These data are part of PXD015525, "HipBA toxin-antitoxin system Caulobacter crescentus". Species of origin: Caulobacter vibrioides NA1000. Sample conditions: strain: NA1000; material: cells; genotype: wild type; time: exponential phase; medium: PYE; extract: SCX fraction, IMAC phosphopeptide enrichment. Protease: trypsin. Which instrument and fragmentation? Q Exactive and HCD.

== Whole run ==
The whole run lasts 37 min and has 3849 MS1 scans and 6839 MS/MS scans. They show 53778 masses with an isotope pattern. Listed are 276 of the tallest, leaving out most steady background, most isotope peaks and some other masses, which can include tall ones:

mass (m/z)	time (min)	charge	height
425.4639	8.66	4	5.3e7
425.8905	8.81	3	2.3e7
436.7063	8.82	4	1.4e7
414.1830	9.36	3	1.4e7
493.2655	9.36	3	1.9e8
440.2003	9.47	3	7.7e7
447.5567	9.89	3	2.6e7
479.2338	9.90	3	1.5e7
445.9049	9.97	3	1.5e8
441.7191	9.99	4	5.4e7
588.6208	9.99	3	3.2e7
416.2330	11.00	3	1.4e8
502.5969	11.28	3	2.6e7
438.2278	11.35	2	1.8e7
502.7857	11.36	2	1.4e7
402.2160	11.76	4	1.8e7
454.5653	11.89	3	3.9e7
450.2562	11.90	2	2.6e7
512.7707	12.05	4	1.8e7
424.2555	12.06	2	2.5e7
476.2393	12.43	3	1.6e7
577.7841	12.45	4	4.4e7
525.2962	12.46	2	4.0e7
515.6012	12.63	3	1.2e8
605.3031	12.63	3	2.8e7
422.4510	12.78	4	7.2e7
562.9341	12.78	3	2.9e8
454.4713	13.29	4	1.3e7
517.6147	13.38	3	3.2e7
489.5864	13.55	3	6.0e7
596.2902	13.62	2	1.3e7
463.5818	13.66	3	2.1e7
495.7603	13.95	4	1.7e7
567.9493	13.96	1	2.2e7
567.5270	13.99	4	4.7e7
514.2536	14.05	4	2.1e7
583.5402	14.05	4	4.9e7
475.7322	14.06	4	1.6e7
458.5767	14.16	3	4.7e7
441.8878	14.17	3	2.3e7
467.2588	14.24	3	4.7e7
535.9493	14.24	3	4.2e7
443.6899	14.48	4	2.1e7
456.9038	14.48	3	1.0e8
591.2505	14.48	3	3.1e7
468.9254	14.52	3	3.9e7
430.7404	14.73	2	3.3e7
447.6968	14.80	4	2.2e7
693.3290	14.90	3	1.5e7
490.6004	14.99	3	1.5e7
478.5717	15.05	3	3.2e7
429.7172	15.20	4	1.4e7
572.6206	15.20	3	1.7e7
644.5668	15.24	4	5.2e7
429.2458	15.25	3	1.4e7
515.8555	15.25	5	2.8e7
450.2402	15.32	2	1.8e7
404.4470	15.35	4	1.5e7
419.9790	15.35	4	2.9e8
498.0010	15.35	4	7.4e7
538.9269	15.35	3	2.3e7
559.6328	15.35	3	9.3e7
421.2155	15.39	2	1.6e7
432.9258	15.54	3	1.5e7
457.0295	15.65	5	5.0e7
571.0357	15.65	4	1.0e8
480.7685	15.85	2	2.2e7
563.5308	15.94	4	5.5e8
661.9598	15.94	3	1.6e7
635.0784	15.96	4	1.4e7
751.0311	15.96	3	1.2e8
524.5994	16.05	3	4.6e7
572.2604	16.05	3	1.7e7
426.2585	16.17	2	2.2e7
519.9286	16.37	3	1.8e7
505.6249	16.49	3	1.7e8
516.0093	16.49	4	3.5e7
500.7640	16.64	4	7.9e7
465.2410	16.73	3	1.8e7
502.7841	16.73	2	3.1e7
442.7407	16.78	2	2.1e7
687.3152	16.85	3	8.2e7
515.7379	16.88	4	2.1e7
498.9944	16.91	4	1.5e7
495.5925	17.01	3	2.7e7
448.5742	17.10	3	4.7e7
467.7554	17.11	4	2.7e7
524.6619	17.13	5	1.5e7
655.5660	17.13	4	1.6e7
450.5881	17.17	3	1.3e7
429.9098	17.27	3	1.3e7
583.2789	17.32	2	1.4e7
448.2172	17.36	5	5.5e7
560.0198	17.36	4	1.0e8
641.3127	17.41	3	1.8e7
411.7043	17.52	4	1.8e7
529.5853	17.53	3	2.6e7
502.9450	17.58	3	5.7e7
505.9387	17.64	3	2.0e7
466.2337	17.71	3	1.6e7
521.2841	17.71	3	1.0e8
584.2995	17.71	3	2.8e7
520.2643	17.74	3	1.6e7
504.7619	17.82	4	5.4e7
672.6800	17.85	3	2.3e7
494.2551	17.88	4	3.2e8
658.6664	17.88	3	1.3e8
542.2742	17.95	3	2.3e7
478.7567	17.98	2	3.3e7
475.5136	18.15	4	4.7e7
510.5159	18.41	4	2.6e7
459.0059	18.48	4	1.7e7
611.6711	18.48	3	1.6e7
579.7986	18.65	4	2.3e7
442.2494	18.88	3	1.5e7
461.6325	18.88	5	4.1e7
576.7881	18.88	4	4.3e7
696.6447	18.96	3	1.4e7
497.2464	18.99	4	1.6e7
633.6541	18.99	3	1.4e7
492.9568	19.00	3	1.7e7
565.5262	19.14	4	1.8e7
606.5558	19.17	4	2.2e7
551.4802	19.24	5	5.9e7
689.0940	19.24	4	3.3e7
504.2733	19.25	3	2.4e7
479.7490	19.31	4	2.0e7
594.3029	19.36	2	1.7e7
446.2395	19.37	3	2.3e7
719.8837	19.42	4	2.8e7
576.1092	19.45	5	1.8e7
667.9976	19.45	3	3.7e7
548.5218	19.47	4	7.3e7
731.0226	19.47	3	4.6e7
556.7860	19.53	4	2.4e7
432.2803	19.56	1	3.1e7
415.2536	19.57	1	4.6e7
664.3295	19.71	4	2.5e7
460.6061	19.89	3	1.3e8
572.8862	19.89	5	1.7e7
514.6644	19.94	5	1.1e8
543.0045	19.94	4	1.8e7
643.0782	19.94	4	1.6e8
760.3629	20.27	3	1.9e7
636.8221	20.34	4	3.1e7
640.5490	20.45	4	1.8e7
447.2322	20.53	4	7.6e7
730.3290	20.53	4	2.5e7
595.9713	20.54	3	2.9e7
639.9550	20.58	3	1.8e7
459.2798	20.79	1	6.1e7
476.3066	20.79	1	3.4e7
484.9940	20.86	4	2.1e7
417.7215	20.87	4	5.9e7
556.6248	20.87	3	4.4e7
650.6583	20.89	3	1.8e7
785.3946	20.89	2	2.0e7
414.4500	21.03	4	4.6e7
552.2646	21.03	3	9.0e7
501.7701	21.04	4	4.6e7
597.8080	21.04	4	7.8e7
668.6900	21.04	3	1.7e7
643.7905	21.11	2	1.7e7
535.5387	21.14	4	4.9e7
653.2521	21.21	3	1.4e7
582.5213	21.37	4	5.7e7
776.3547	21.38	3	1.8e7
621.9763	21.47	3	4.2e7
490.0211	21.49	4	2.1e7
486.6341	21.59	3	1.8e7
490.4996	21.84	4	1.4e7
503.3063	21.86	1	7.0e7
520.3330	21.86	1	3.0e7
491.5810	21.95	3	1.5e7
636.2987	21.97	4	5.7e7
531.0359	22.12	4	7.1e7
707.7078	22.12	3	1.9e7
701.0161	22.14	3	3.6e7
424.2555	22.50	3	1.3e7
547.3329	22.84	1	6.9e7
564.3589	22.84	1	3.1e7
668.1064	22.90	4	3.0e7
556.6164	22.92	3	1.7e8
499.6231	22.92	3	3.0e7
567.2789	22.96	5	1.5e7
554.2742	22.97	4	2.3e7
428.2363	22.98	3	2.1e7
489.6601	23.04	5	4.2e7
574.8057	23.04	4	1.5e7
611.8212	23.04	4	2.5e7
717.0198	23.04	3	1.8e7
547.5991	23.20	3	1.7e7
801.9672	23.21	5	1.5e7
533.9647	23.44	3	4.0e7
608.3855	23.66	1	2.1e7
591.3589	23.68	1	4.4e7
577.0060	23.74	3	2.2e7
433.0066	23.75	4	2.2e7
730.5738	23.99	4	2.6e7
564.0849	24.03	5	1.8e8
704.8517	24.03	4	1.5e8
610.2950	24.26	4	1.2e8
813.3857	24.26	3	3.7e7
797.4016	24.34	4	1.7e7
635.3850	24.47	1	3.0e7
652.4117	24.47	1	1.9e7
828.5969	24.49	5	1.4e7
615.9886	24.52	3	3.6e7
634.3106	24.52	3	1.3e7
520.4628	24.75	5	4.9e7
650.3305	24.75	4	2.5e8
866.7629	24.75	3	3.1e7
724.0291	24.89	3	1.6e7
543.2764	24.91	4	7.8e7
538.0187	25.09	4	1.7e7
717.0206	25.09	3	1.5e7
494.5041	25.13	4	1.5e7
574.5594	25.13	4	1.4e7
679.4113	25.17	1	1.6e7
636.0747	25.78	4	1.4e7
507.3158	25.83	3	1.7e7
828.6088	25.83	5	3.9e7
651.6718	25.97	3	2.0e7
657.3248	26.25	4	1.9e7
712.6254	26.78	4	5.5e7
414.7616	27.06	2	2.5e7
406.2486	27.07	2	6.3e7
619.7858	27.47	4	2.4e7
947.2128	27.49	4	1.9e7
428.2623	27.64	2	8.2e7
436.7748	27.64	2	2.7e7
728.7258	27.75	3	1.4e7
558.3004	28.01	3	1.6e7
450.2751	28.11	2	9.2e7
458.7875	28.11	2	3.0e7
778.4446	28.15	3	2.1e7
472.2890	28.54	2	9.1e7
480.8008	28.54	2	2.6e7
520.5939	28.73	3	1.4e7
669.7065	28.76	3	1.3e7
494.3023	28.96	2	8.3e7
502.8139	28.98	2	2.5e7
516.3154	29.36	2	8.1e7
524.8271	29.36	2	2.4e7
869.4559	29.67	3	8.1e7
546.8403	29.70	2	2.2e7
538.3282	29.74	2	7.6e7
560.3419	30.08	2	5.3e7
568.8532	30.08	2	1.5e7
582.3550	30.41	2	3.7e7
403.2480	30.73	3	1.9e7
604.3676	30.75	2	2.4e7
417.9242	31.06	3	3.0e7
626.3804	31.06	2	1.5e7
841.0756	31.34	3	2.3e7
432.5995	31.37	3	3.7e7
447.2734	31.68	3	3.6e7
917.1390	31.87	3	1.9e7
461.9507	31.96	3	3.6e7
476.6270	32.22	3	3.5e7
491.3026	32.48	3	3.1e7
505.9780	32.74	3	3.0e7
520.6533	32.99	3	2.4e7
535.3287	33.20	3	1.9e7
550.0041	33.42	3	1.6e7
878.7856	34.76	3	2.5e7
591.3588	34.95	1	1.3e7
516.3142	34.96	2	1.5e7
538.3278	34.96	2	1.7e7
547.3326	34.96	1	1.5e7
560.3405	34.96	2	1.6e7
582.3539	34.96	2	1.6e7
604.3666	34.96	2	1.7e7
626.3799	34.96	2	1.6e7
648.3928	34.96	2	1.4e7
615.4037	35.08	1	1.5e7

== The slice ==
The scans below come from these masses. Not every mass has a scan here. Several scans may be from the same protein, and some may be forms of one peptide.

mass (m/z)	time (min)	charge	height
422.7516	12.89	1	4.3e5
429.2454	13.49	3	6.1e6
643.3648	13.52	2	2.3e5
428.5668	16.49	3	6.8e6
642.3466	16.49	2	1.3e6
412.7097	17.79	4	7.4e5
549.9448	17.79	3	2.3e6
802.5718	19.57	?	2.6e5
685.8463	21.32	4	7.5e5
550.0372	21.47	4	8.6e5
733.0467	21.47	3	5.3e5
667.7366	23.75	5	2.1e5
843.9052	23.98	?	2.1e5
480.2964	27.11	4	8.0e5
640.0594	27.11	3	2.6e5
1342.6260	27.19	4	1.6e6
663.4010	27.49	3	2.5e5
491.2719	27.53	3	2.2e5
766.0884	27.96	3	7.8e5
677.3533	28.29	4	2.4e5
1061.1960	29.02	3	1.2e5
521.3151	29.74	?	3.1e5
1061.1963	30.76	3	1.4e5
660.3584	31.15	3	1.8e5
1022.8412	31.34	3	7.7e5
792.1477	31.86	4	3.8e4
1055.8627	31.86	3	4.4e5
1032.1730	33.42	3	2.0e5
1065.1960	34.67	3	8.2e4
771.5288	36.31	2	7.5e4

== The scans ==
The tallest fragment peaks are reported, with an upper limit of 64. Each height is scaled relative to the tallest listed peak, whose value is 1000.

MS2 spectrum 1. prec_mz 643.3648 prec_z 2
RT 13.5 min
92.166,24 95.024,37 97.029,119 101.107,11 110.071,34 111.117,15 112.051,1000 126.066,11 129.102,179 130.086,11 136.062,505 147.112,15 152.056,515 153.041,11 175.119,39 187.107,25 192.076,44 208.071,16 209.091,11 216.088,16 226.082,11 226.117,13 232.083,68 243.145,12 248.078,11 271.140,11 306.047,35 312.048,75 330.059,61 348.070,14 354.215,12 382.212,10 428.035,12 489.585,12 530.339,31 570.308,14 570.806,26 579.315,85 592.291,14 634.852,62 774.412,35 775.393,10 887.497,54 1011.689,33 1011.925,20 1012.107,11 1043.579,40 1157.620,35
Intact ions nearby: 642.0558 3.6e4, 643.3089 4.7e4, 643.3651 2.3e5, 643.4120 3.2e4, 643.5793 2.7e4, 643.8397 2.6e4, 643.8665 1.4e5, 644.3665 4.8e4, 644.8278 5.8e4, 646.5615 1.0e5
Top hit: KNGVLEDNLRK
Assignment confidence: 0.90
Alternative assignments: none close
From: L-lysine/L-arginine carboxypeptidase (CCNA_02754, A0A0H3CAM5)
Fragment ions: 101.107: a1+; 129.102: y1-H2O+; 130.086: y1-NH3+; 147.112: y1+; 226.117: b2-NH3+; 243.145: b2+; 382.212: b4-NH3+; 530.339: y4+; 570.308: b10++; 570.806: y10-NH3++; 579.315: y10++; 634.852: p-NH3++; 774.412: y6+; 887.497: y7+; 1043.579: y9+; 1157.620: y10+

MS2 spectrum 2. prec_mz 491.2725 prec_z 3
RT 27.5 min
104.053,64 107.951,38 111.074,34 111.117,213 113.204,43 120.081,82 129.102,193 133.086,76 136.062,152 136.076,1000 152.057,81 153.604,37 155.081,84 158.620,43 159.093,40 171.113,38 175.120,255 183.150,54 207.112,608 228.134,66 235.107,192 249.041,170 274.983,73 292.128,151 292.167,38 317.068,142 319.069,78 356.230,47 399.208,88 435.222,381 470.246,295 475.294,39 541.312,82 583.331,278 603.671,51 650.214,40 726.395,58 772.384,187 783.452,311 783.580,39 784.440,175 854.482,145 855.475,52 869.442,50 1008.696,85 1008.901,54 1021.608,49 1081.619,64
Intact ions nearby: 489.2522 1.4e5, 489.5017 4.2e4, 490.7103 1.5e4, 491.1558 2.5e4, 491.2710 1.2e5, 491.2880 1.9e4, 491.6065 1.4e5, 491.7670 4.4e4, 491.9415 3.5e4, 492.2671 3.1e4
Top hit: YAGVGGLASLLASHR
Assignment confidence: 0.99
Alternative assignments: none close
From: CBS pair-family sensor histidine kinase/receiver domain protein (CCNA_03265, A0A0H3CCV4)
Fragment ions: 136.076: imm Y; 171.113: int(GL); 175.120: y1+; 207.112: a2+; 228.134: int(AGV); 235.107: b2+; 292.128: b3+; 292.167: y5++; 399.208: y3+; 470.246: y4+; 541.312: y11++; 583.331: y5+; 783.452: y7+; 854.482: y8+; 1081.619: y11+

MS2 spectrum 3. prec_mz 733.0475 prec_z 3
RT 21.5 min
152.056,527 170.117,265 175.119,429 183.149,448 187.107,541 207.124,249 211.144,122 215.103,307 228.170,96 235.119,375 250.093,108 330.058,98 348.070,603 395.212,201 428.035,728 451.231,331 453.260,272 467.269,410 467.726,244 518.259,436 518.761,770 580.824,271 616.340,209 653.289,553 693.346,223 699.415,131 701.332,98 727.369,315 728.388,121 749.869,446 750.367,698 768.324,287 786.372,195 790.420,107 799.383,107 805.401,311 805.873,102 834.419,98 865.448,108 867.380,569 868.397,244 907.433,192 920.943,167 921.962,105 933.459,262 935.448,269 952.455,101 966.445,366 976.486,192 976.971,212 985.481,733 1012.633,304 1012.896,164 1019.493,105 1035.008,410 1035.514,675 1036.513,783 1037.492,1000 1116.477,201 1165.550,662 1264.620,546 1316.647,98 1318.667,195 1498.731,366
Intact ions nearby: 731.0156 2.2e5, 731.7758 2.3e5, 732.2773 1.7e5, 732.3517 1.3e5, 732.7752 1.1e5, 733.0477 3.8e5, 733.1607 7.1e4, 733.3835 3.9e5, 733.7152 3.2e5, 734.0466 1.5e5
Top hit: KVETLQPHVQAVVDSDFER
Assignment confidence: 0.99
Alternative assignments: none close
From: Amidase family protein (CCNA_01384, A0A0H3C7T1)
Fragment ions: 175.119: y1+; 187.107: int(VD-CO); 207.124: int(PH-CO); 211.144: b2-NH3+; 215.103: int(VD); 228.170: b2+; 235.119: int(PH); 451.231: y3+; 467.269: b8++; 580.824: b10++; 616.340: b11++; 653.289: y5+; 699.415: b6+; 701.332: y12++; 727.369: p-NH3+++; 749.869: y13++; 750.367: y13++ iso1; 768.324: y6+; 865.448: b16-NH3++; 867.380: y7+; 966.445: y8+; 976.486: y17-H2O++; 976.971: y17-NH3++; 985.481: y17++; 1019.493: y9-H2O+; 1035.008: y18++; 1035.514: y18++ iso1; 1037.492: y9+; 1165.550: y10+; 1264.620: y11+; 1498.731: y13+

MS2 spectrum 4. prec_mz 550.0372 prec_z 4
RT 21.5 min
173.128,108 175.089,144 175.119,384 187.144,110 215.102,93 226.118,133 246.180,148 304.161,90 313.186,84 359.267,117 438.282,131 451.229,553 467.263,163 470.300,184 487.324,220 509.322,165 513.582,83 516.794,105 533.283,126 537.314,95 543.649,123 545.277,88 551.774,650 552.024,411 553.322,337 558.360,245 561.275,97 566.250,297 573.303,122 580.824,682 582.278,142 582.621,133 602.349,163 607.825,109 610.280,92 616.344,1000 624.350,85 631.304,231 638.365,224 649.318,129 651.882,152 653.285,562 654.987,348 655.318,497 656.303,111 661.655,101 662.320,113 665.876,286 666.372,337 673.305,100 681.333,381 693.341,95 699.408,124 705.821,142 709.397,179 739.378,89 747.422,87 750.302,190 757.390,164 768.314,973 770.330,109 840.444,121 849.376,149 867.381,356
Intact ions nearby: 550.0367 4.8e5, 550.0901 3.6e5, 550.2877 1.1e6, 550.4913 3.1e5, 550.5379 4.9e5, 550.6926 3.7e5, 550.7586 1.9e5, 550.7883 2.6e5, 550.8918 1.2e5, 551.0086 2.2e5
Same neutral mass as scan 3, in a different charge state and at about the same time. Shared peaks include that scan's b8++, b10++, b11++, y1+, y3+, y5+, y6+ and y7+.
Top hit: KVETLQPHVQAVVDSDFER
Assignment confidence: 0.99
Alternative assignments: none close
From: Amidase family protein (CCNA_01384, A0A0H3C7T1)
Fragment ions: 175.119: y1+; 215.102: int(VD); 226.118: y3++; 304.161: y2+; 451.229: y3+; 467.263: b8++; 516.794: b9++; 533.283: int(PHVQA); 580.824: b10++; 607.825: b11-NH3++; 616.344: b11++; 653.285: y5+; 665.876: b12++; 666.372: b12++ iso1; 699.408: b6+; 750.302: y6-H2O+; 768.314: y6+; 849.376: y7-H2O+; 867.381: y7+

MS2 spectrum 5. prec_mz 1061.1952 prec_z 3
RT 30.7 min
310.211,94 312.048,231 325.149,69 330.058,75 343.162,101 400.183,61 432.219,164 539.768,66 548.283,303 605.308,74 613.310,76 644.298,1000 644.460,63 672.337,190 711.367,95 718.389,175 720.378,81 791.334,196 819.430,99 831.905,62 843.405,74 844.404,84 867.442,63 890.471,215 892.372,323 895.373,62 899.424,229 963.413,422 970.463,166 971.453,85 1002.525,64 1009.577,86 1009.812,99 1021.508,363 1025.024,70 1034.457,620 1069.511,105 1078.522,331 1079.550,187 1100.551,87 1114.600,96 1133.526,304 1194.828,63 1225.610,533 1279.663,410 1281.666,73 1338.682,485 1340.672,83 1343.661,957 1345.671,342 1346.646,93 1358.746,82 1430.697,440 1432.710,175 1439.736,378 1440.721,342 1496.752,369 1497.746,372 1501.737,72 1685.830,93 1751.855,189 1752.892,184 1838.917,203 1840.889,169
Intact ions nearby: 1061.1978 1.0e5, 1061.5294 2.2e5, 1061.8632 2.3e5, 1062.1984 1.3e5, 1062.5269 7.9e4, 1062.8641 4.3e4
Top hit: RLYDGLTAMGFLTGPSASPIVAATM(+15.99)PDQER
Assignment confidence: 0.99
Alternative assignments: none close
From: Serine palmitoyltransferase (spt, A0A0H3C7E9)
Fragment ions: 310.211: int(PIV); 343.162: int(TGPS); 432.219: y3+; 539.768: b10++; 548.283: b4+; 605.308: b5+; 613.310: b11++; 644.298: y5+; 672.337: y12++; 711.367: b13-H2O++; 718.389: b6+; 720.378: b13++; 791.334: y6+; 819.430: b7+; 831.905: b16-H2O++; 843.405: y16++; 867.442: b17-H2O++; 890.471: b8+; 892.372: y7+; 899.424: y8-CH4SO+; 963.413: y8+; 970.463: y19-NH3++; 1021.508: b9+; 1025.024: b20++; 1034.457: y9+; 1078.522: b10+; 1133.526: y10+; 1225.610: b11+; 1279.663: y12-CH4SO+; 1338.682: b12+; 1343.661: y12+; 1430.697: y13+; 1439.736: b13+; 1496.752: b14+; 1497.746: b14+ iso1; 1501.737: y14+; 1685.830: y16+; 1751.855: b17+; 1838.917: b18+

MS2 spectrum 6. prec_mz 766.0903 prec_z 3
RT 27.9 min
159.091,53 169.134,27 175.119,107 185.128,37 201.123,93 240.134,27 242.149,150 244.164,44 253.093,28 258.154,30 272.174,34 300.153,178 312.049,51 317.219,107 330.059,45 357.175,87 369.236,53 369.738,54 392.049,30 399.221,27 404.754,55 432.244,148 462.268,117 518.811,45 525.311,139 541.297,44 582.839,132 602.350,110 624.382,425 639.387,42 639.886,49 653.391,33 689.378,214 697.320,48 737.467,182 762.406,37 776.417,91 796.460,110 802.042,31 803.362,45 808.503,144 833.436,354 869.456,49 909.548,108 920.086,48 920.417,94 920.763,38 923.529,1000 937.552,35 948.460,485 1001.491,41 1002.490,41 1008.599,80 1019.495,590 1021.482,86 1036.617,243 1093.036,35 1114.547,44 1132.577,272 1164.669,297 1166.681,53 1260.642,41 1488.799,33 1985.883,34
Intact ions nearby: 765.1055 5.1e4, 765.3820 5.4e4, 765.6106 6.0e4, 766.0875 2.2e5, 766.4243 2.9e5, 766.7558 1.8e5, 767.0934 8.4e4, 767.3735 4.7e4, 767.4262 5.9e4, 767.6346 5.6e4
Top hit: RTPGLVLADIQLADGSSGIDAVK
Assignment confidence: 0.99
Alternative assignments: none close
From: Anti-anti sigma factor/receiver protein PhyR (phyR, A0A0H3CBZ6)
Fragment ions: 185.128: int(LA); 242.149: int(IQ); 258.154: b2+; 300.153: int(LAD); 317.219: y3+; 357.175: int(DIQ); 369.236: b7++; 399.221: int(VLAD); 404.754: b8++; 432.244: y4+; 462.268: b9++; 518.811: b10++; 525.311: b5+; 582.839: b11++; 602.350: y6+; 624.382: b6+; 639.387: b12++; 639.886: b12++ iso1; 689.378: y7+; 737.467: b7+; 776.417: y8+; 808.503: b8+; 833.436: y9+; 923.529: b9+; 948.460: y10+; 1001.491: y11-H2O+; 1002.490: y11-H2O+ iso1; 1019.495: y11+; 1036.617: b10+; 1132.577: y12+; 1164.669: b11+; 1260.642: y13+

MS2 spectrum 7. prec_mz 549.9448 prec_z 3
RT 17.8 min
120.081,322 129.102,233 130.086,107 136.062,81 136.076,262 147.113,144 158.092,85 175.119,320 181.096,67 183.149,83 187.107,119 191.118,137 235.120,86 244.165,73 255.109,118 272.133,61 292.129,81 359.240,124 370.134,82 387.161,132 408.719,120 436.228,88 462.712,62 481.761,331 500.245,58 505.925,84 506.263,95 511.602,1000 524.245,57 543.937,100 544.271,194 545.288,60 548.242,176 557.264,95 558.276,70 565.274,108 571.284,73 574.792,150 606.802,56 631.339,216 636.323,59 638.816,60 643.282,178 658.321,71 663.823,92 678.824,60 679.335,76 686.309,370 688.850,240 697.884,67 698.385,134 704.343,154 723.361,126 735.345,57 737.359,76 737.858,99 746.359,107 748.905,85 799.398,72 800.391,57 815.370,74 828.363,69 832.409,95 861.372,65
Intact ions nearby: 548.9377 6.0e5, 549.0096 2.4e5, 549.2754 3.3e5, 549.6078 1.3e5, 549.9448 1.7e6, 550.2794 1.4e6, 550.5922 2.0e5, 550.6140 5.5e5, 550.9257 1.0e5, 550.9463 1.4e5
Top hit: DRDIGELQRENFR
Assignment confidence: 0.99
Alternative assignments: none close
From: L-lysine/L-arginine carboxypeptidase (CCNA_02754, A0A0H3CAM5)
Fragment ions: 120.081: imm F; 158.092: y1-NH3+; 175.119: y1+; 255.109: b2-NH3+; 272.133: b2+; 370.134: b3-NH3+; 387.161: b3+; 436.228: y3+; 481.761: y7++; 500.245: b4+; 511.602: y12+++; 543.937: p-H2O+++; 544.271: p-NH3+++; 548.242: y4-NH3+; 557.264: b5+; 565.274: y4+; 574.792: y9++; 606.802: b10++; 631.339: y10++; 663.823: b11++; 686.309: b6+; 688.850: y11++; 704.343: y5-NH3+; 737.359: b12++; 737.858: b12++ iso1; 799.398: b7+; 832.409: y6-NH3+

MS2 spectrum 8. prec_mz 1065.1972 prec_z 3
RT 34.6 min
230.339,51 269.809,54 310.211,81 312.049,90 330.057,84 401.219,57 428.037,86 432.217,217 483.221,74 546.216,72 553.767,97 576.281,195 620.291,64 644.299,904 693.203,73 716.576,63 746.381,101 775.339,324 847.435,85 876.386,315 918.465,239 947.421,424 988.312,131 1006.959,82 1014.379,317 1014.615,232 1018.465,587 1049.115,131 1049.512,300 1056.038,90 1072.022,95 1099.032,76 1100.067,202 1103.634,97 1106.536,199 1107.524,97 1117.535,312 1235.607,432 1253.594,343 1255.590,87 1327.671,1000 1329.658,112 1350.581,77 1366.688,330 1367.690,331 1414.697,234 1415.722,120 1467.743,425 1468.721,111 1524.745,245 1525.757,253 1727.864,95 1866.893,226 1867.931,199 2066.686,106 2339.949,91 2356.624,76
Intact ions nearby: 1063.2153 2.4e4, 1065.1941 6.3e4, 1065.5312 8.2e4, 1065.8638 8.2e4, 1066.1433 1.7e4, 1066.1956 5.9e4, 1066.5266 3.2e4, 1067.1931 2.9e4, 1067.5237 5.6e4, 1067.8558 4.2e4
Top hit: (+27.99)-RLYDGLTAMGFLTGPSASPIVAATMPDQER
Assignment confidence: 0.45
Alternative assignments: something else - 0.55
From: Serine palmitoyltransferase (spt, A0A0H3C7E9), if the peptide is right
Fragment ions: 310.211: int(PIV); 432.217: y3+; 553.767: b10++; 576.281: b4+; 644.299: y5+; 746.381: b6+; 775.339: y6+; 847.435: b7+; 876.386: y7+; 918.465: b8+; 947.421: y8+; 1018.465: y9+; 1049.512: b9+; 1106.536: b10+; 1117.535: y10+; 1235.607: b11-H2O+; 1253.594: b11+; 1327.671: y12+; 1366.688: b12+; 1367.690: b12+ iso1; 1414.697: y13+; 1467.743: b13+; 1468.721: y14-NH3+; 1524.745: b14+; 1525.757: b14+ iso1; 1866.893: b18+

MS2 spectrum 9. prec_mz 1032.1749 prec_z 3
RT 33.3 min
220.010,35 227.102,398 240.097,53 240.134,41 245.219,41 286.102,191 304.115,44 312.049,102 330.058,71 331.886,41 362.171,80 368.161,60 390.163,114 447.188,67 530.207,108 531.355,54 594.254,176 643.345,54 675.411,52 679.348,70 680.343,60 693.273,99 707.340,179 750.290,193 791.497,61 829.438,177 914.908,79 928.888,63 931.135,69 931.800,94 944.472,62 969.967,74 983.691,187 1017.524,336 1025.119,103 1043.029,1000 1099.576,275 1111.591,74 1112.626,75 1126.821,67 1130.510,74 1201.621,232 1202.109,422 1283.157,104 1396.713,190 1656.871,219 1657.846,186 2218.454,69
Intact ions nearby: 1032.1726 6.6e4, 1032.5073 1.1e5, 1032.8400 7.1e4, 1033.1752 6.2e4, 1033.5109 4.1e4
Top hit: (+27.99)-SSTPEYGFLPTTEPMGFLPTRNPWNVK
Assignment confidence: 0.35
Alternative assignments: something else - 0.65
From: Amidase family protein (CCNA_01384, A0A0H3C7T1), if the peptide is right
Fragment ions: 286.102: b3-H2O+; 304.115: b3+; 368.161: int(YGF); 447.188: int(PEYG); 530.207: b5+; 594.254: int(PEYGF); 643.345: y5+; 693.273: b6+; 707.340: int(PEYGFL); 750.290: b7+; 931.135: y24+++; 1043.029: y18++; 1099.576: y19++; 1111.591: y9+; 1201.621: y21++; 1283.157: y22++; 1656.871: y14+

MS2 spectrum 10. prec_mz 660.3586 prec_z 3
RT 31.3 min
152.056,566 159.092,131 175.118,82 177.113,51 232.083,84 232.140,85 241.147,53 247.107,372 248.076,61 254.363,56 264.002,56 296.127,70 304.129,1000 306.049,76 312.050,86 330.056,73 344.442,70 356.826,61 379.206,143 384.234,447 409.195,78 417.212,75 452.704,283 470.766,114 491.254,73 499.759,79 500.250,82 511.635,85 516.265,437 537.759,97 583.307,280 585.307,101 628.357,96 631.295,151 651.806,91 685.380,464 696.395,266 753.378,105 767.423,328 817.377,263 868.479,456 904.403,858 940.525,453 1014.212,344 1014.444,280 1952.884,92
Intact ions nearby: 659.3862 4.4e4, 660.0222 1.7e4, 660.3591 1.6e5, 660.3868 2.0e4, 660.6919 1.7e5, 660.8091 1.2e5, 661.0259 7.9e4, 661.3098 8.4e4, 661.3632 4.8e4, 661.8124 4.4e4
Top hit: RQVPFGPDTLTALFSTTK
Assignment confidence: 0.99
Alternative assignments: none close
From: Beta-lactamase class C family protein (CCNA_00255, A0A0H3C4U3)
Fragment ions: 232.140: b4-H2O++; 241.147: b4++; 384.234: b3+; 499.759: b9++; 583.307: y5+; 628.357: b5+; 685.380: b6+; 696.395: y6+; 767.423: y7+; 868.479: y8+

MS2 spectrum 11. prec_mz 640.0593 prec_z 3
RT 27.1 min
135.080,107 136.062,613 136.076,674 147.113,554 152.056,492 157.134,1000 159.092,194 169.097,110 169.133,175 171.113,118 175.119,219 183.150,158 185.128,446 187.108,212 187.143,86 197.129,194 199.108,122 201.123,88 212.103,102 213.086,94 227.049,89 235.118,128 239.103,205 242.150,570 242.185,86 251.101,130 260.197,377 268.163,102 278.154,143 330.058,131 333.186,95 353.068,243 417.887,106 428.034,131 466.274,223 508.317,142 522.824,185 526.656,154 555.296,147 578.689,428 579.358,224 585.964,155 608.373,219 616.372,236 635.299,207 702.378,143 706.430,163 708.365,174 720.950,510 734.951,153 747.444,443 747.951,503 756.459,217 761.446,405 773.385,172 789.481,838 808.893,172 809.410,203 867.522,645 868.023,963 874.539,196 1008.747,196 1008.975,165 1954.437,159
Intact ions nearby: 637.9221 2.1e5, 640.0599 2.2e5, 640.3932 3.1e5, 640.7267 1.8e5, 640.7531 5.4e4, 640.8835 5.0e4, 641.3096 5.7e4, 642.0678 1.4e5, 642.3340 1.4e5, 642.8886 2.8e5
Top hit: ALGVHTRPVLLGPVTFLK
Assignment confidence: 0.99
Alternative assignments: none close
From: 5-methyltetrahydropteroyltriglutamate--homocysteine methyltransferase (metE, Q9AAW1)
Fragment ions: 147.113: y1+; 157.134: a2+; 169.133: int(PV-CO); 171.113: int(LG); 185.128: b2+; 197.129: int(PV); 201.123: int(VT); 242.150: b3+; 242.185: y2-H2O+; 260.197: y2+; 268.163: int(LGP); 466.274: b9++; 508.317: y4+; 522.824: b10++; 578.689: y16+++; 579.358: b11++; 720.950: y13++; 747.444: b15-H2O++; 747.951: b15-NH3++; 756.459: b15++; 761.446: y7+; 789.481: y14++; 867.522: y16++; 868.023: y16++ iso1; 874.539: y8+

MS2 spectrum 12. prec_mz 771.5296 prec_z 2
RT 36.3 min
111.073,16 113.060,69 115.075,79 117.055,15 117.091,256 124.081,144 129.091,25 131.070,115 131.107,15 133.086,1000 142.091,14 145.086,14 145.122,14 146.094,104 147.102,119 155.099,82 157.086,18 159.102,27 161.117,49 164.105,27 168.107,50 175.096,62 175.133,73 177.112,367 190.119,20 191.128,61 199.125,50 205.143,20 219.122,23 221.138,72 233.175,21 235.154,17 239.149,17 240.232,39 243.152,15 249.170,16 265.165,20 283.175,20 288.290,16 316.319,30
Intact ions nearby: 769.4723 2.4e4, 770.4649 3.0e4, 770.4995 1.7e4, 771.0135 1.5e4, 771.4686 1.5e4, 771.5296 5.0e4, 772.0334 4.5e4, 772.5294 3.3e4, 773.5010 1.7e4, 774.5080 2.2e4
Top hit: unassigned

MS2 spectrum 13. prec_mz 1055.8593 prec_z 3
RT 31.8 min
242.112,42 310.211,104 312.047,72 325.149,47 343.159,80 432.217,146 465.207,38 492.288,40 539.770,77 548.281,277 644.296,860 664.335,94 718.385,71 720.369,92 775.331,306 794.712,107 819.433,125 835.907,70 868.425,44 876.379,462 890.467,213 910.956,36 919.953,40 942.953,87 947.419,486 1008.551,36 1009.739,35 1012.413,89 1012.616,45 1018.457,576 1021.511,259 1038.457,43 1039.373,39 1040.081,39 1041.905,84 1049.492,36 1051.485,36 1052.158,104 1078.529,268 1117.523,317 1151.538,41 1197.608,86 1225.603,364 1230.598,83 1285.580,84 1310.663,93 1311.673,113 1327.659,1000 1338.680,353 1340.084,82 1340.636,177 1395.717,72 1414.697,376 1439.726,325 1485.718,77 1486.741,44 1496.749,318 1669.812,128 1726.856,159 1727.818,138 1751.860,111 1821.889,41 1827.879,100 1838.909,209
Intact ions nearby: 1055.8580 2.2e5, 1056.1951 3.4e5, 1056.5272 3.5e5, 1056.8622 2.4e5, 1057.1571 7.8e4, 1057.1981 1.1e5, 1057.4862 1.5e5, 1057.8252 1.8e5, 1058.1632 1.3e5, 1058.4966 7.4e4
Against scan 5, this peptide measures about 16.01 Da lighter. Shared peaks include that scan's b12+, b13+, b13++, b14+, b17+, b18+, y3+ and y5+. Shifted by that mass: scan 5's y6+ to 775.331, y7+ to 876.379, y8+ to 947.419, y9+ to 1018.457, y10+ to 1117.523.
Top hit: RLYDGLTAMGFLTGPSASPIVAATMPDQER
Assignment confidence: 0.99
Alternative assignments: none close
From: Serine palmitoyltransferase (spt, A0A0H3C7E9)
Fragment ions: 242.112: int(GPS); 310.211: int(PIV); 343.159: int(TGPS); 432.217: y3+; 465.207: y8-H2O++; 539.770: b10++; 548.281: b4+; 644.296: y5+; 664.335: y12++; 718.385: b6+; 720.369: b13++; 775.331: y6+; 819.433: b7+; 876.379: y7+; 890.467: b8+; 910.956: b18-H2O++; 919.953: b18++; 947.419: y8+; 1018.457: y9+; 1021.511: b9+; 1078.529: b10+; 1117.523: y10+; 1197.608: a11+; 1225.603: b11+; 1230.598: y11+; 1327.659: y12+; 1338.680: b12+; 1414.697: y13+; 1439.726: b13+; 1485.718: y14+; 1496.749: b14+; 1669.812: y16+; 1751.860: b17+; 1821.889: b18-NH3+; 1827.879: y18+; 1838.909: b18+

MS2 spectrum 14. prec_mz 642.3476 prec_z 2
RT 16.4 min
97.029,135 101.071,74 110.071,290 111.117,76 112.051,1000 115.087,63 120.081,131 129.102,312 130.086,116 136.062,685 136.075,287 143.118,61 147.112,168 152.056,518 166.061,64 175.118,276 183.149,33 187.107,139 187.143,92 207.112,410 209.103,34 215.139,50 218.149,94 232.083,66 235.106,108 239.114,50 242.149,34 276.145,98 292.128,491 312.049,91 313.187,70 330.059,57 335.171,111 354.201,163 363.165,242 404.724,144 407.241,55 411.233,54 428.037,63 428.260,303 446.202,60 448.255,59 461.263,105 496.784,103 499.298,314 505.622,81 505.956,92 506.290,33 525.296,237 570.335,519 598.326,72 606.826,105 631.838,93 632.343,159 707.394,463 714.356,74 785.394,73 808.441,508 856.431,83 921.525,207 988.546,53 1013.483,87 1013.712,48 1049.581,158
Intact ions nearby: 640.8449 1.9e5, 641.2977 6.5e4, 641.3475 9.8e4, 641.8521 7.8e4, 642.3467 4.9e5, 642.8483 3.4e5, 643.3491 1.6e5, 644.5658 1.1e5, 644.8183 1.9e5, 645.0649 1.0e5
Top hit: AYGALTHAAPGVR
Assignment confidence: 0.99
Alternative assignments: none close
From: 5-methyltetrahydropteroyltriglutamate--homocysteine methyltransferase (metE, Q9AAW1)
Fragment ions: 110.071: imm H; 136.075: imm Y; 175.118: y1+; 187.143: int(LT-CO); 207.112: a2+; 209.103: int(HA); 215.139: int(LT); 235.106: b2+; 239.114: int(TH); 242.149: int(GAL); 292.128: b3+; 335.171: a4+; 354.201: y7++; 363.165: b4+; 404.724: y8++; 411.233: y4-NH3+; 428.260: y4+; 461.263: y9++; 496.784: y10++; 499.298: y5+; 525.296: y11++; 570.335: y6+; 606.826: y12++; 707.394: y7+; 714.356: b7+; 785.394: b8+; 808.441: y8+; 856.431: b9+; 921.525: y9+; 1049.581: y11+

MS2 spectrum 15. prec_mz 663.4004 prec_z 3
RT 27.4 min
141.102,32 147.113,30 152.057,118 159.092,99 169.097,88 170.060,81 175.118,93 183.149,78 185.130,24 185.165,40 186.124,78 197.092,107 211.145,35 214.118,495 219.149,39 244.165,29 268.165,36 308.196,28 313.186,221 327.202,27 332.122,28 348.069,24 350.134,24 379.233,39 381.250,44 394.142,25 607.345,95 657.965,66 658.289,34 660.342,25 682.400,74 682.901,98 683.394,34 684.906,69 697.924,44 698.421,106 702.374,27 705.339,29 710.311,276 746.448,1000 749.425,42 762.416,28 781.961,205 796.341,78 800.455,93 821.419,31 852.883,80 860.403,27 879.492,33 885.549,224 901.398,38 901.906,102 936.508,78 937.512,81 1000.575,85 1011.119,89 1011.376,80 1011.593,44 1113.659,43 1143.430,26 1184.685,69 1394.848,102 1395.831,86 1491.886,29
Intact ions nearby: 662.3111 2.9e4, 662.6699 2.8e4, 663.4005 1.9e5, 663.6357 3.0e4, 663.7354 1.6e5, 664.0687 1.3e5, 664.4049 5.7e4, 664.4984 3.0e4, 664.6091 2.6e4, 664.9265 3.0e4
Top hit: VNVIAPPLALDGPTLTIRK
Assignment confidence: 0.99
Alternative assignments: none close
From: Pilus assembly ATPase CpaF (cpaF, A0A0H3CDS2)
Fragment ions: 141.102: int(AP-CO); 147.113: y1+; 169.097: int(AP); 183.149: int(PL-CO); 185.130: int(IA); 186.124: a2+; 197.092: b2-NH3+; 211.145: int(PL); 214.118: b2+; 308.196: int(PPL); 313.186: b3+; 327.202: int(NVI); 379.233: int(IAPP); 381.250: int(VIAP); 607.345: int(PPLALD); 697.924: y13++; 746.448: y14++; 781.961: y15++; 885.549: y8+; 1000.575: y9+; 1113.659: y10+; 1184.685: y11+; 1394.848: y13+; 1491.886: y14+

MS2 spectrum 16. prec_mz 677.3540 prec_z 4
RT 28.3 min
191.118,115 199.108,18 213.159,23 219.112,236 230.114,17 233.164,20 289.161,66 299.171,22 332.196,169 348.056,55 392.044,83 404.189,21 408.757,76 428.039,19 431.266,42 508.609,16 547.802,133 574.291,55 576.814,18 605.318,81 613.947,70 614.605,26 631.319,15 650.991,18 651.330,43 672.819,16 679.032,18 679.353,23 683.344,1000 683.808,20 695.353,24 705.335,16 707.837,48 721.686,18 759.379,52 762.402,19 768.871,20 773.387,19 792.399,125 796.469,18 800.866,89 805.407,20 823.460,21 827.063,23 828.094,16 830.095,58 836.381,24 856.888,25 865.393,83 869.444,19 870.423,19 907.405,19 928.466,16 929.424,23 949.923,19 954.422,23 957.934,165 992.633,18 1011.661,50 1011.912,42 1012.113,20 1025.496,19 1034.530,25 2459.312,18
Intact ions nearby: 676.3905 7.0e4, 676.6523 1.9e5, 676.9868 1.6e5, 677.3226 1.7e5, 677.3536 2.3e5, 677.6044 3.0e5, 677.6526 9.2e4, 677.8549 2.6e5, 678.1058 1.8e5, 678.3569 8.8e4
Top hit: AFIVIDPPFERPDDYDRIVATTR
Assignment confidence: 0.90
Alternative assignments: none close
From: Ribosomal RNA large subunit methyltransferase J (rlmJ, A0A0H3C6L3)
Fragment ions: 191.118: a2+; 213.159: int(IV); 219.112: b2+; 332.196: b3+; 408.757: y7++; 431.266: b4+; 547.802: y9++; 605.318: y10++; 650.991: y16+++; 683.344: y17+++; 721.686: y18+++; 759.379: y19+++; 792.399: y20+++; 830.095: y21+++
Probable second peptide in the scan: IGQEGEGFRFAMMGLDGGR/3 at m/z 676.65, with 289.161: y3+; 299.171: b3+; 404.189: y4+; 574.291: y6+; 705.335: y7+; 907.405: y9+

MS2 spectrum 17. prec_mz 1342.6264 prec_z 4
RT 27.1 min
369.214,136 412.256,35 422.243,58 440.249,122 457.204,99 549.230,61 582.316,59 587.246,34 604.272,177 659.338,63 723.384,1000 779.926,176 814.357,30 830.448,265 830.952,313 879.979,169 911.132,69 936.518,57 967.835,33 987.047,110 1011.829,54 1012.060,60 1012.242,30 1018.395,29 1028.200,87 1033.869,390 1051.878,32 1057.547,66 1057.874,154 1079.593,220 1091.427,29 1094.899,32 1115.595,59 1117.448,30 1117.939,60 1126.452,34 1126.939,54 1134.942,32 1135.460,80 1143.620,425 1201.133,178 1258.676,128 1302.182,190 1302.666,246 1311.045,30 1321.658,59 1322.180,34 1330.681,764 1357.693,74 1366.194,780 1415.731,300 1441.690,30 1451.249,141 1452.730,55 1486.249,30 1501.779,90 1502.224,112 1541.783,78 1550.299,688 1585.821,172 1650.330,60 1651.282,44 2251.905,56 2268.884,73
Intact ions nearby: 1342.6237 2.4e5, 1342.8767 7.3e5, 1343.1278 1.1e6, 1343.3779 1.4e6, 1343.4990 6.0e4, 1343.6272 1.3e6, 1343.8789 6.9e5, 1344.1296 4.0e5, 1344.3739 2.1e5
Top hit: no peptide assigned

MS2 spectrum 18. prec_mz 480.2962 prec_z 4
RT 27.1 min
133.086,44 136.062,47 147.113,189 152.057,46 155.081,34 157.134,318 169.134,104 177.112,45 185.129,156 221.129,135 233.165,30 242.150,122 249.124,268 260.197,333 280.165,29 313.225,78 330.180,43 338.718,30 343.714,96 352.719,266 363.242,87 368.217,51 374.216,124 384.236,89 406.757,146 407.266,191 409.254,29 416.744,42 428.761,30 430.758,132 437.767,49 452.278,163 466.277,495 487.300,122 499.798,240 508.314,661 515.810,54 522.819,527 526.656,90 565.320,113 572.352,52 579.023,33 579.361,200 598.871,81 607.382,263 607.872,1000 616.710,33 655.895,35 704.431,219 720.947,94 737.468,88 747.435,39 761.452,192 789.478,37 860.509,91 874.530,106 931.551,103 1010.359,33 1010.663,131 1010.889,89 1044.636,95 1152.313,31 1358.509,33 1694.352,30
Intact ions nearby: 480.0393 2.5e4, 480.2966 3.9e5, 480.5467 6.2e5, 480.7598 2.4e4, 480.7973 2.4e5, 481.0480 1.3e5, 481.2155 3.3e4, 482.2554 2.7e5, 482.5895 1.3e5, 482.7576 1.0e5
Same neutral mass as scan 11, at another charge and at about the same time. The peaks in common include that scan's b10++, b11++, y1+, y2+, y4+, y7+, y13++ and y14++.
Top hit: ALGVHTRPVLLGPVTFLK
Assignment confidence: 0.99
Alternative assignments: none close
From: 5-methyltetrahydropteroyltriglutamate--homocysteine methyltransferase (metE, Q9AAW1)
Fragment ions: 147.113: y1+; 155.081: int(GP); 157.134: a2+; 185.129: b2+; 221.129: int(TF-CO); 242.150: b3+; 249.124: int(TF); 260.197: y2+; 343.714: y6-H2O++; 352.719: y6++; 368.217: b7++; 407.266: y3+; 416.744: b8++; 466.277: b9++; 508.314: y4+; 522.819: b10++; 526.656: y14+++; 579.361: b11++; 598.871: b12-H2O++; 607.382: y5+; 607.872: b12++; 704.431: y6+; 720.947: y13++; 761.452: y7+; 789.478: y14++; 931.551: b9+; 1044.636: b10+

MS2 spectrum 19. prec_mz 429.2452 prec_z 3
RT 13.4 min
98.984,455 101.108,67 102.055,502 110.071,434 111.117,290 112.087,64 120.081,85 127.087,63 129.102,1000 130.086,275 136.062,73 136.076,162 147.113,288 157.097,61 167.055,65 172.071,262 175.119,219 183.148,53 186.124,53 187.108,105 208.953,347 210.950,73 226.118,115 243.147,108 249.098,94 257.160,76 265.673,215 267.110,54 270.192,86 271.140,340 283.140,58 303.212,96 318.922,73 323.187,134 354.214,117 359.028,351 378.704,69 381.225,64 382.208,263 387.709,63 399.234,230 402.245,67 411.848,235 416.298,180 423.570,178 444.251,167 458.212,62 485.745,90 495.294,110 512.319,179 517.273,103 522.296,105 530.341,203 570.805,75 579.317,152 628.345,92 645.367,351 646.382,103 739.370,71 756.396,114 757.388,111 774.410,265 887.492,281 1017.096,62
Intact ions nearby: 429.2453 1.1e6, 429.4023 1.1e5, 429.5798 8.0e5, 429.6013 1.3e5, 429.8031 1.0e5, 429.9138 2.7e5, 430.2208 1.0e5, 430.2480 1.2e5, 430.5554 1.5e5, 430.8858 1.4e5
Same neutral mass as scan 1, in a different charge state and at about the same time. Shared peaks include scan 1's b2+, y1+, y4+, y6+, y7+ and y10++.
Top hit: KNGVLEDNLRK
Assignment confidence: 0.99
Alternative assignments: none close
From: L-lysine/L-arginine carboxypeptidase (CCNA_02754, A0A0H3CAM5)
Fragment ions: 101.108: a1+; 102.055: imm E; 112.087: imm R-NH3; 129.102: y1-H2O+; 130.086: y1-NH3+; 147.113: y1+; 157.097: int(GV); 172.071: int(NG); 226.118: b2-NH3+; 243.147: b2+; 257.160: y4-NH3++; 265.673: y4++; 270.192: int(LR); 271.140: int(NGV); 283.140: b3-NH3+; 303.212: y2+; 323.187: y5++; 381.225: b4-H2O+; 382.208: b4-NH3+; 387.709: y6++; 399.234: b4+; 416.298: y3+; 423.570: p-NH3+++; 444.251: y7++; 495.294: b5-NH3+; 512.319: b5+; 522.296: y9++; 530.341: y4+; 570.805: y10-NH3++; 579.317: y10++; 628.345: y5-NH3+; 645.367: y5+; 757.388: y6-NH3+; 774.410: y6+; 887.492: y7+

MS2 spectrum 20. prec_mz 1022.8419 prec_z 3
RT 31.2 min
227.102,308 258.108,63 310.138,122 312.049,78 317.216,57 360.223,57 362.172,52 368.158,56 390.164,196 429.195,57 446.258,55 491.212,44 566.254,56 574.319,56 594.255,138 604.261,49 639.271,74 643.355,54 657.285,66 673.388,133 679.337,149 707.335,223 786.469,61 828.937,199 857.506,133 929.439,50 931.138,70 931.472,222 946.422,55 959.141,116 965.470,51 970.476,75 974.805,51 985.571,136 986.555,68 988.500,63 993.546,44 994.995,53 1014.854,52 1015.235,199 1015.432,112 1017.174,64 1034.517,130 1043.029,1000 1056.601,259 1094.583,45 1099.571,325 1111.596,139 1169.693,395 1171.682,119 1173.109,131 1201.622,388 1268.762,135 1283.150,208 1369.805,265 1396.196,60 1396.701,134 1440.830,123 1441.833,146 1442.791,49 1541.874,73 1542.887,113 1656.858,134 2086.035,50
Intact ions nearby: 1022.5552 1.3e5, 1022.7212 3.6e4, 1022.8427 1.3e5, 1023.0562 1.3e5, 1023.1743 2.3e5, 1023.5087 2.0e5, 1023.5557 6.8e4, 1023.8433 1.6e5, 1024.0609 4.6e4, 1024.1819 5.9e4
Top hit: SSTPEYGFLPTTEPMGFLPTRNPWNVK
Assignment confidence: 0.90
Alternative assignments: none close
From: Amidase family protein (CCNA_01384, A0A0H3C7T1)
Fragment ions: 258.108: b3-H2O+; 360.223: y3+; 368.158: int(YGF); 390.164: int(PEY); 429.195: int(PTTE); 491.212: int(TPEY); 594.255: int(PEYGF); 643.355: y5+; 657.285: int(PTTEPM); 707.335: int(PEYGFL); 828.937: y14++; 931.138: y24+++; 931.472: y24+++ iso1; 1034.517: y18-NH3++; 1043.029: y18++; 1094.583: y9-NH3+; 1099.571: y19++; 1111.596: y9+; 1173.109: y20++; 1201.622: y21++; 1283.150: y22++; 1396.196: y24++; 1396.701: y24++ iso1; 1656.858: y14+
Probable second peptide in the scan: AGDGTTTATVLAQAIVQEGLK/2 at m/z 1022.56, with 317.216: y3+; 446.258: y4+; 574.319: y5+; 673.388: y6+; 786.469: y7+; 857.506: y8+; 985.571: y9+; 1056.601: y10+; 1169.693: y11+; 1268.762: y12+; 1369.805: y13+; 1440.830: y14+

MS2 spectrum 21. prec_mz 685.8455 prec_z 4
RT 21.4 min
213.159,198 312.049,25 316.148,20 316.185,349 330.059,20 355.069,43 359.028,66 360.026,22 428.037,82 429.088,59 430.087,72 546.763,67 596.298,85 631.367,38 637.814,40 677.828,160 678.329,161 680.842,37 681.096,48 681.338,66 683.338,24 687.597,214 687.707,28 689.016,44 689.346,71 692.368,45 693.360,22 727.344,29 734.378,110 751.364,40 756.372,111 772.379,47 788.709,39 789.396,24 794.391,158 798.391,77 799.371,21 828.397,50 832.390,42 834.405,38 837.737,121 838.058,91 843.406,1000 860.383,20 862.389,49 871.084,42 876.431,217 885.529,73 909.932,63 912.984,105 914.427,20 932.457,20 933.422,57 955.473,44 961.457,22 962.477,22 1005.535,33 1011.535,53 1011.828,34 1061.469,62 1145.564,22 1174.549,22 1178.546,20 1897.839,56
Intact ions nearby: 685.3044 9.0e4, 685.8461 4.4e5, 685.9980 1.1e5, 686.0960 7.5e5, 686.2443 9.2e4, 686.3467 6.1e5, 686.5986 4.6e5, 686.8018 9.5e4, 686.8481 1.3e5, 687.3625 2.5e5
Top hit: IVFNSDRGGQAQIYVMNTDGSGVRR
Assignment confidence: 0.90
Alternative assignments: none close
From: Tol-Pal system protein TolB (tolB, Q9A3H4)
Fragment ions: 213.159: b2+; 316.185: y6++; 546.763: y10++; 596.298: y11++; 631.367: y6+; 677.828: y12++; 678.329: y12++ iso1; 681.338: p-H2O++++; 689.016: y19+++; 689.346: y19+++ iso1; 734.378: y13++; 756.372: y21+++; 789.396: y14-H2O++; 794.391: y22+++; 798.391: y14++; 843.406: y23+++; 876.431: y24+++; 1145.564: b11+; 1174.549: y11-NH3+

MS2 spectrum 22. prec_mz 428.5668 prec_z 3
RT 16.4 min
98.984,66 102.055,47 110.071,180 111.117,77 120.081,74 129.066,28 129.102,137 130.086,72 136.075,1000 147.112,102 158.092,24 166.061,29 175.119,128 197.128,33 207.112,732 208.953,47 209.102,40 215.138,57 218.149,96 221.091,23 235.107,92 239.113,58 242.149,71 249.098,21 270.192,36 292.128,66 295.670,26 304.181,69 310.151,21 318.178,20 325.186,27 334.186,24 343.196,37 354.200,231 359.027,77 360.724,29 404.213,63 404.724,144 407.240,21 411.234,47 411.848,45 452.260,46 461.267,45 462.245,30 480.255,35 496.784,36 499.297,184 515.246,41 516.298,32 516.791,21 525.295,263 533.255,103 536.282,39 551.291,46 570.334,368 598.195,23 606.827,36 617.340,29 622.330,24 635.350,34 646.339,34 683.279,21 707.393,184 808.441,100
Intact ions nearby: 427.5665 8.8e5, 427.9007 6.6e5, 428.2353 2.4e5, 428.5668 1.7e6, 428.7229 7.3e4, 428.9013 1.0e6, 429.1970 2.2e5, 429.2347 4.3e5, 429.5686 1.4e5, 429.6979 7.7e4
The same neutral mass as scan 14, in a different charge state and at about the same time. Recurring here: that scan's y7+, y7++, y8+, y8++, y9++, y10++, y11++ and y12++.
Top hit: AYGALTHAAPGVR
Assignment confidence: 0.99
Alternative assignments: none close
From: 5-methyltetrahydropteroyltriglutamate--homocysteine methyltransferase (metE, Q9AAW1)
Fragment ions: 110.071: imm H; 129.066: int(GA); 136.075: imm Y; 158.092: y1-NH3+; 175.119: y1+; 197.128: int(LT-H2O); 207.112: a2+; 209.102: int(HA); 215.138: int(LT); 221.091: int(YG); 235.107: b2+; 239.113: int(TH); 242.149: int(GAL); 292.128: b3+; 310.151: int(THA); 325.186: int(APGV); 343.196: int(GALT); 354.200: y7++; 404.724: y8++; 411.234: y4-NH3+; 452.260: y9-H2O++; 461.267: y9++; 496.784: y10++; 499.297: y5+; 525.295: y11++; 570.334: y6+; 606.827: y12++; 707.393: y7+; 808.441: y8+

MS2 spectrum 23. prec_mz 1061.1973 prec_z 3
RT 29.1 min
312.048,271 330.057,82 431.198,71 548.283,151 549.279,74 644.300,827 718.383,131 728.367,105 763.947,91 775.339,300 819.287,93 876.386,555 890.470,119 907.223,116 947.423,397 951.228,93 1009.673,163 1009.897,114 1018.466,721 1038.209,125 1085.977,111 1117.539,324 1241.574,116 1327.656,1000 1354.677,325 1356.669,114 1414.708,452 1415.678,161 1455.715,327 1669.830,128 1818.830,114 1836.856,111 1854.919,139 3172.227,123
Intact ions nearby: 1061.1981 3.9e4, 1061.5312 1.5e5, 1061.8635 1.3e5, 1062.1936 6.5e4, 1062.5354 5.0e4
Same precursor as scan 5, but 2 min earlier. A modification may sit on another residue here, which would move the fragments between the two sites. Shared peaks include scan 5's b4+, b6+, b8+ and y5+.
Top hit: RLYDGLTAM(+15.99)GFLTGPSASPIVAATMPDQER
Assignment confidence: 0.99
Alternative assignments: none close
From: Serine palmitoyltransferase (spt, A0A0H3C7E9)
Fragment ions: 548.283: b4+; 644.300: y5+; 718.383: b6+; 728.367: b13++; 775.339: y6+; 876.386: y7+; 890.470: b8+; 947.423: y8+; 1018.466: y9+; 1117.539: y10+; 1241.574: b11+; 1327.656: y12+; 1354.677: b12+; 1414.708: y13+; 1455.715: b13+; 1669.830: y16+; 1854.919: b18+

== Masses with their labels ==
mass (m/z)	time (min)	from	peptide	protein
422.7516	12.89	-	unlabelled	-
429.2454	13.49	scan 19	KNGVLEDNLRK	L-lysine/L-arginine carboxypeptidase (A0A0H3CAM5)
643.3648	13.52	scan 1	KNGVLEDNLRK	L-lysine/L-arginine carboxypeptidase (A0A0H3CAM5)
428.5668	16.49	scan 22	AYGALTHAAPGVR	metE
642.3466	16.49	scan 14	AYGALTHAAPGVR	metE
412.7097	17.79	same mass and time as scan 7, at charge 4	DRDIGELQRENFR	L-lysine/L-arginine carboxypeptidase (A0A0H3CAM5)
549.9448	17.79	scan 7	DRDIGELQRENFR	L-lysine/L-arginine carboxypeptidase (A0A0H3CAM5)
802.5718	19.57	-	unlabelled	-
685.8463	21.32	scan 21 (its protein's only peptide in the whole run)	IVFNSDRGGQAQIYVMNTDGSGVRR	tolB (rests on one peptide)
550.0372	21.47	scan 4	KVETLQPHVQAVVDSDFER	Amidase family protein (A0A0H3C7T1)
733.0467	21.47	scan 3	KVETLQPHVQAVVDSDFER	Amidase family protein (A0A0H3C7T1)
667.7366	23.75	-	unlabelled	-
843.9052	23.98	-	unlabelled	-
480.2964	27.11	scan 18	ALGVHTRPVLLGPVTFLK	metE
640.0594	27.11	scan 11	ALGVHTRPVLLGPVTFLK	metE
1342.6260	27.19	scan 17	unlabelled	-
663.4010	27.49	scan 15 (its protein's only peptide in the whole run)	VNVIAPPLALDGPTLTIRK	cpaF (rests on one peptide)
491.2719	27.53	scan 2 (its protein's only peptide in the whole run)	YAGVGGLASLLASHR	CBS pair-family sensor histidine kinase/receiver domain protein (A0A0H3CCV4) (rests on one peptide)
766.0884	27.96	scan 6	RTPGLVLADIQLADGSSGIDAVK	phyR
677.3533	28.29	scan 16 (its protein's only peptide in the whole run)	AFIVIDPPFERPDDYDRIVATTR	rlmJ (rests on one peptide)
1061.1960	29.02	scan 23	RLYDGLTAM(+15.99)GFLTGPSASPIVAATMPDQER	spt
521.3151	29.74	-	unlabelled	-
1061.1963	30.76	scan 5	RLYDGLTAMGFLTGPSASPIVAATM(+15.99)PDQER	spt
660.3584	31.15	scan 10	RQVPFGPDTLTALFSTTK	Beta-lactamase class C family protein (A0A0H3C4U3)
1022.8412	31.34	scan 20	SSTPEYGFLPTTEPMGFLPTRNPWNVK	Amidase family protein (A0A0H3C7T1)
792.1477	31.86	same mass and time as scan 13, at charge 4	RLYDGLTAMGFLTGPSASPIVAATMPDQER	spt
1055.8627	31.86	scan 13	RLYDGLTAMGFLTGPSASPIVAATMPDQER	spt
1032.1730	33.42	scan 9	(+27.99)-SSTPEYGFLPTTEPMGFLPTRNPWNVK (only a guess)	Amidase family protein (A0A0H3C7T1), if the peptide is right
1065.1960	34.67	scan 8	(+27.99)-RLYDGLTAMGFLTGPSASPIVAATMPDQER (only a guess)	spt, if the peptide is right
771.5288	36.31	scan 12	unlabelled	-

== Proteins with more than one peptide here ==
- Scans 1, 7 and 19: 2 peptides of L-lysine/L-arginine carboxypeptidase (CCNA_02754, A0A0H3CAM5). These scans cover residues 310-333 of its 432 residues.
- Scans 3, 4 and 20: 2 peptides of Amidase family protein (CCNA_01384, A0A0H3C7T1). These scans cover residues 62-80 and 146-172 of its 495 residues. Scan 9 may belong here too.
- Scans 11, 14, 18 and 22: 2 peptides of 5-methyltetrahydropteroyltriglutamate--homocysteine methyltransferase (metE, Q9AAW1). These scans cover residues 167-184 and 243-255 of its 777 residues.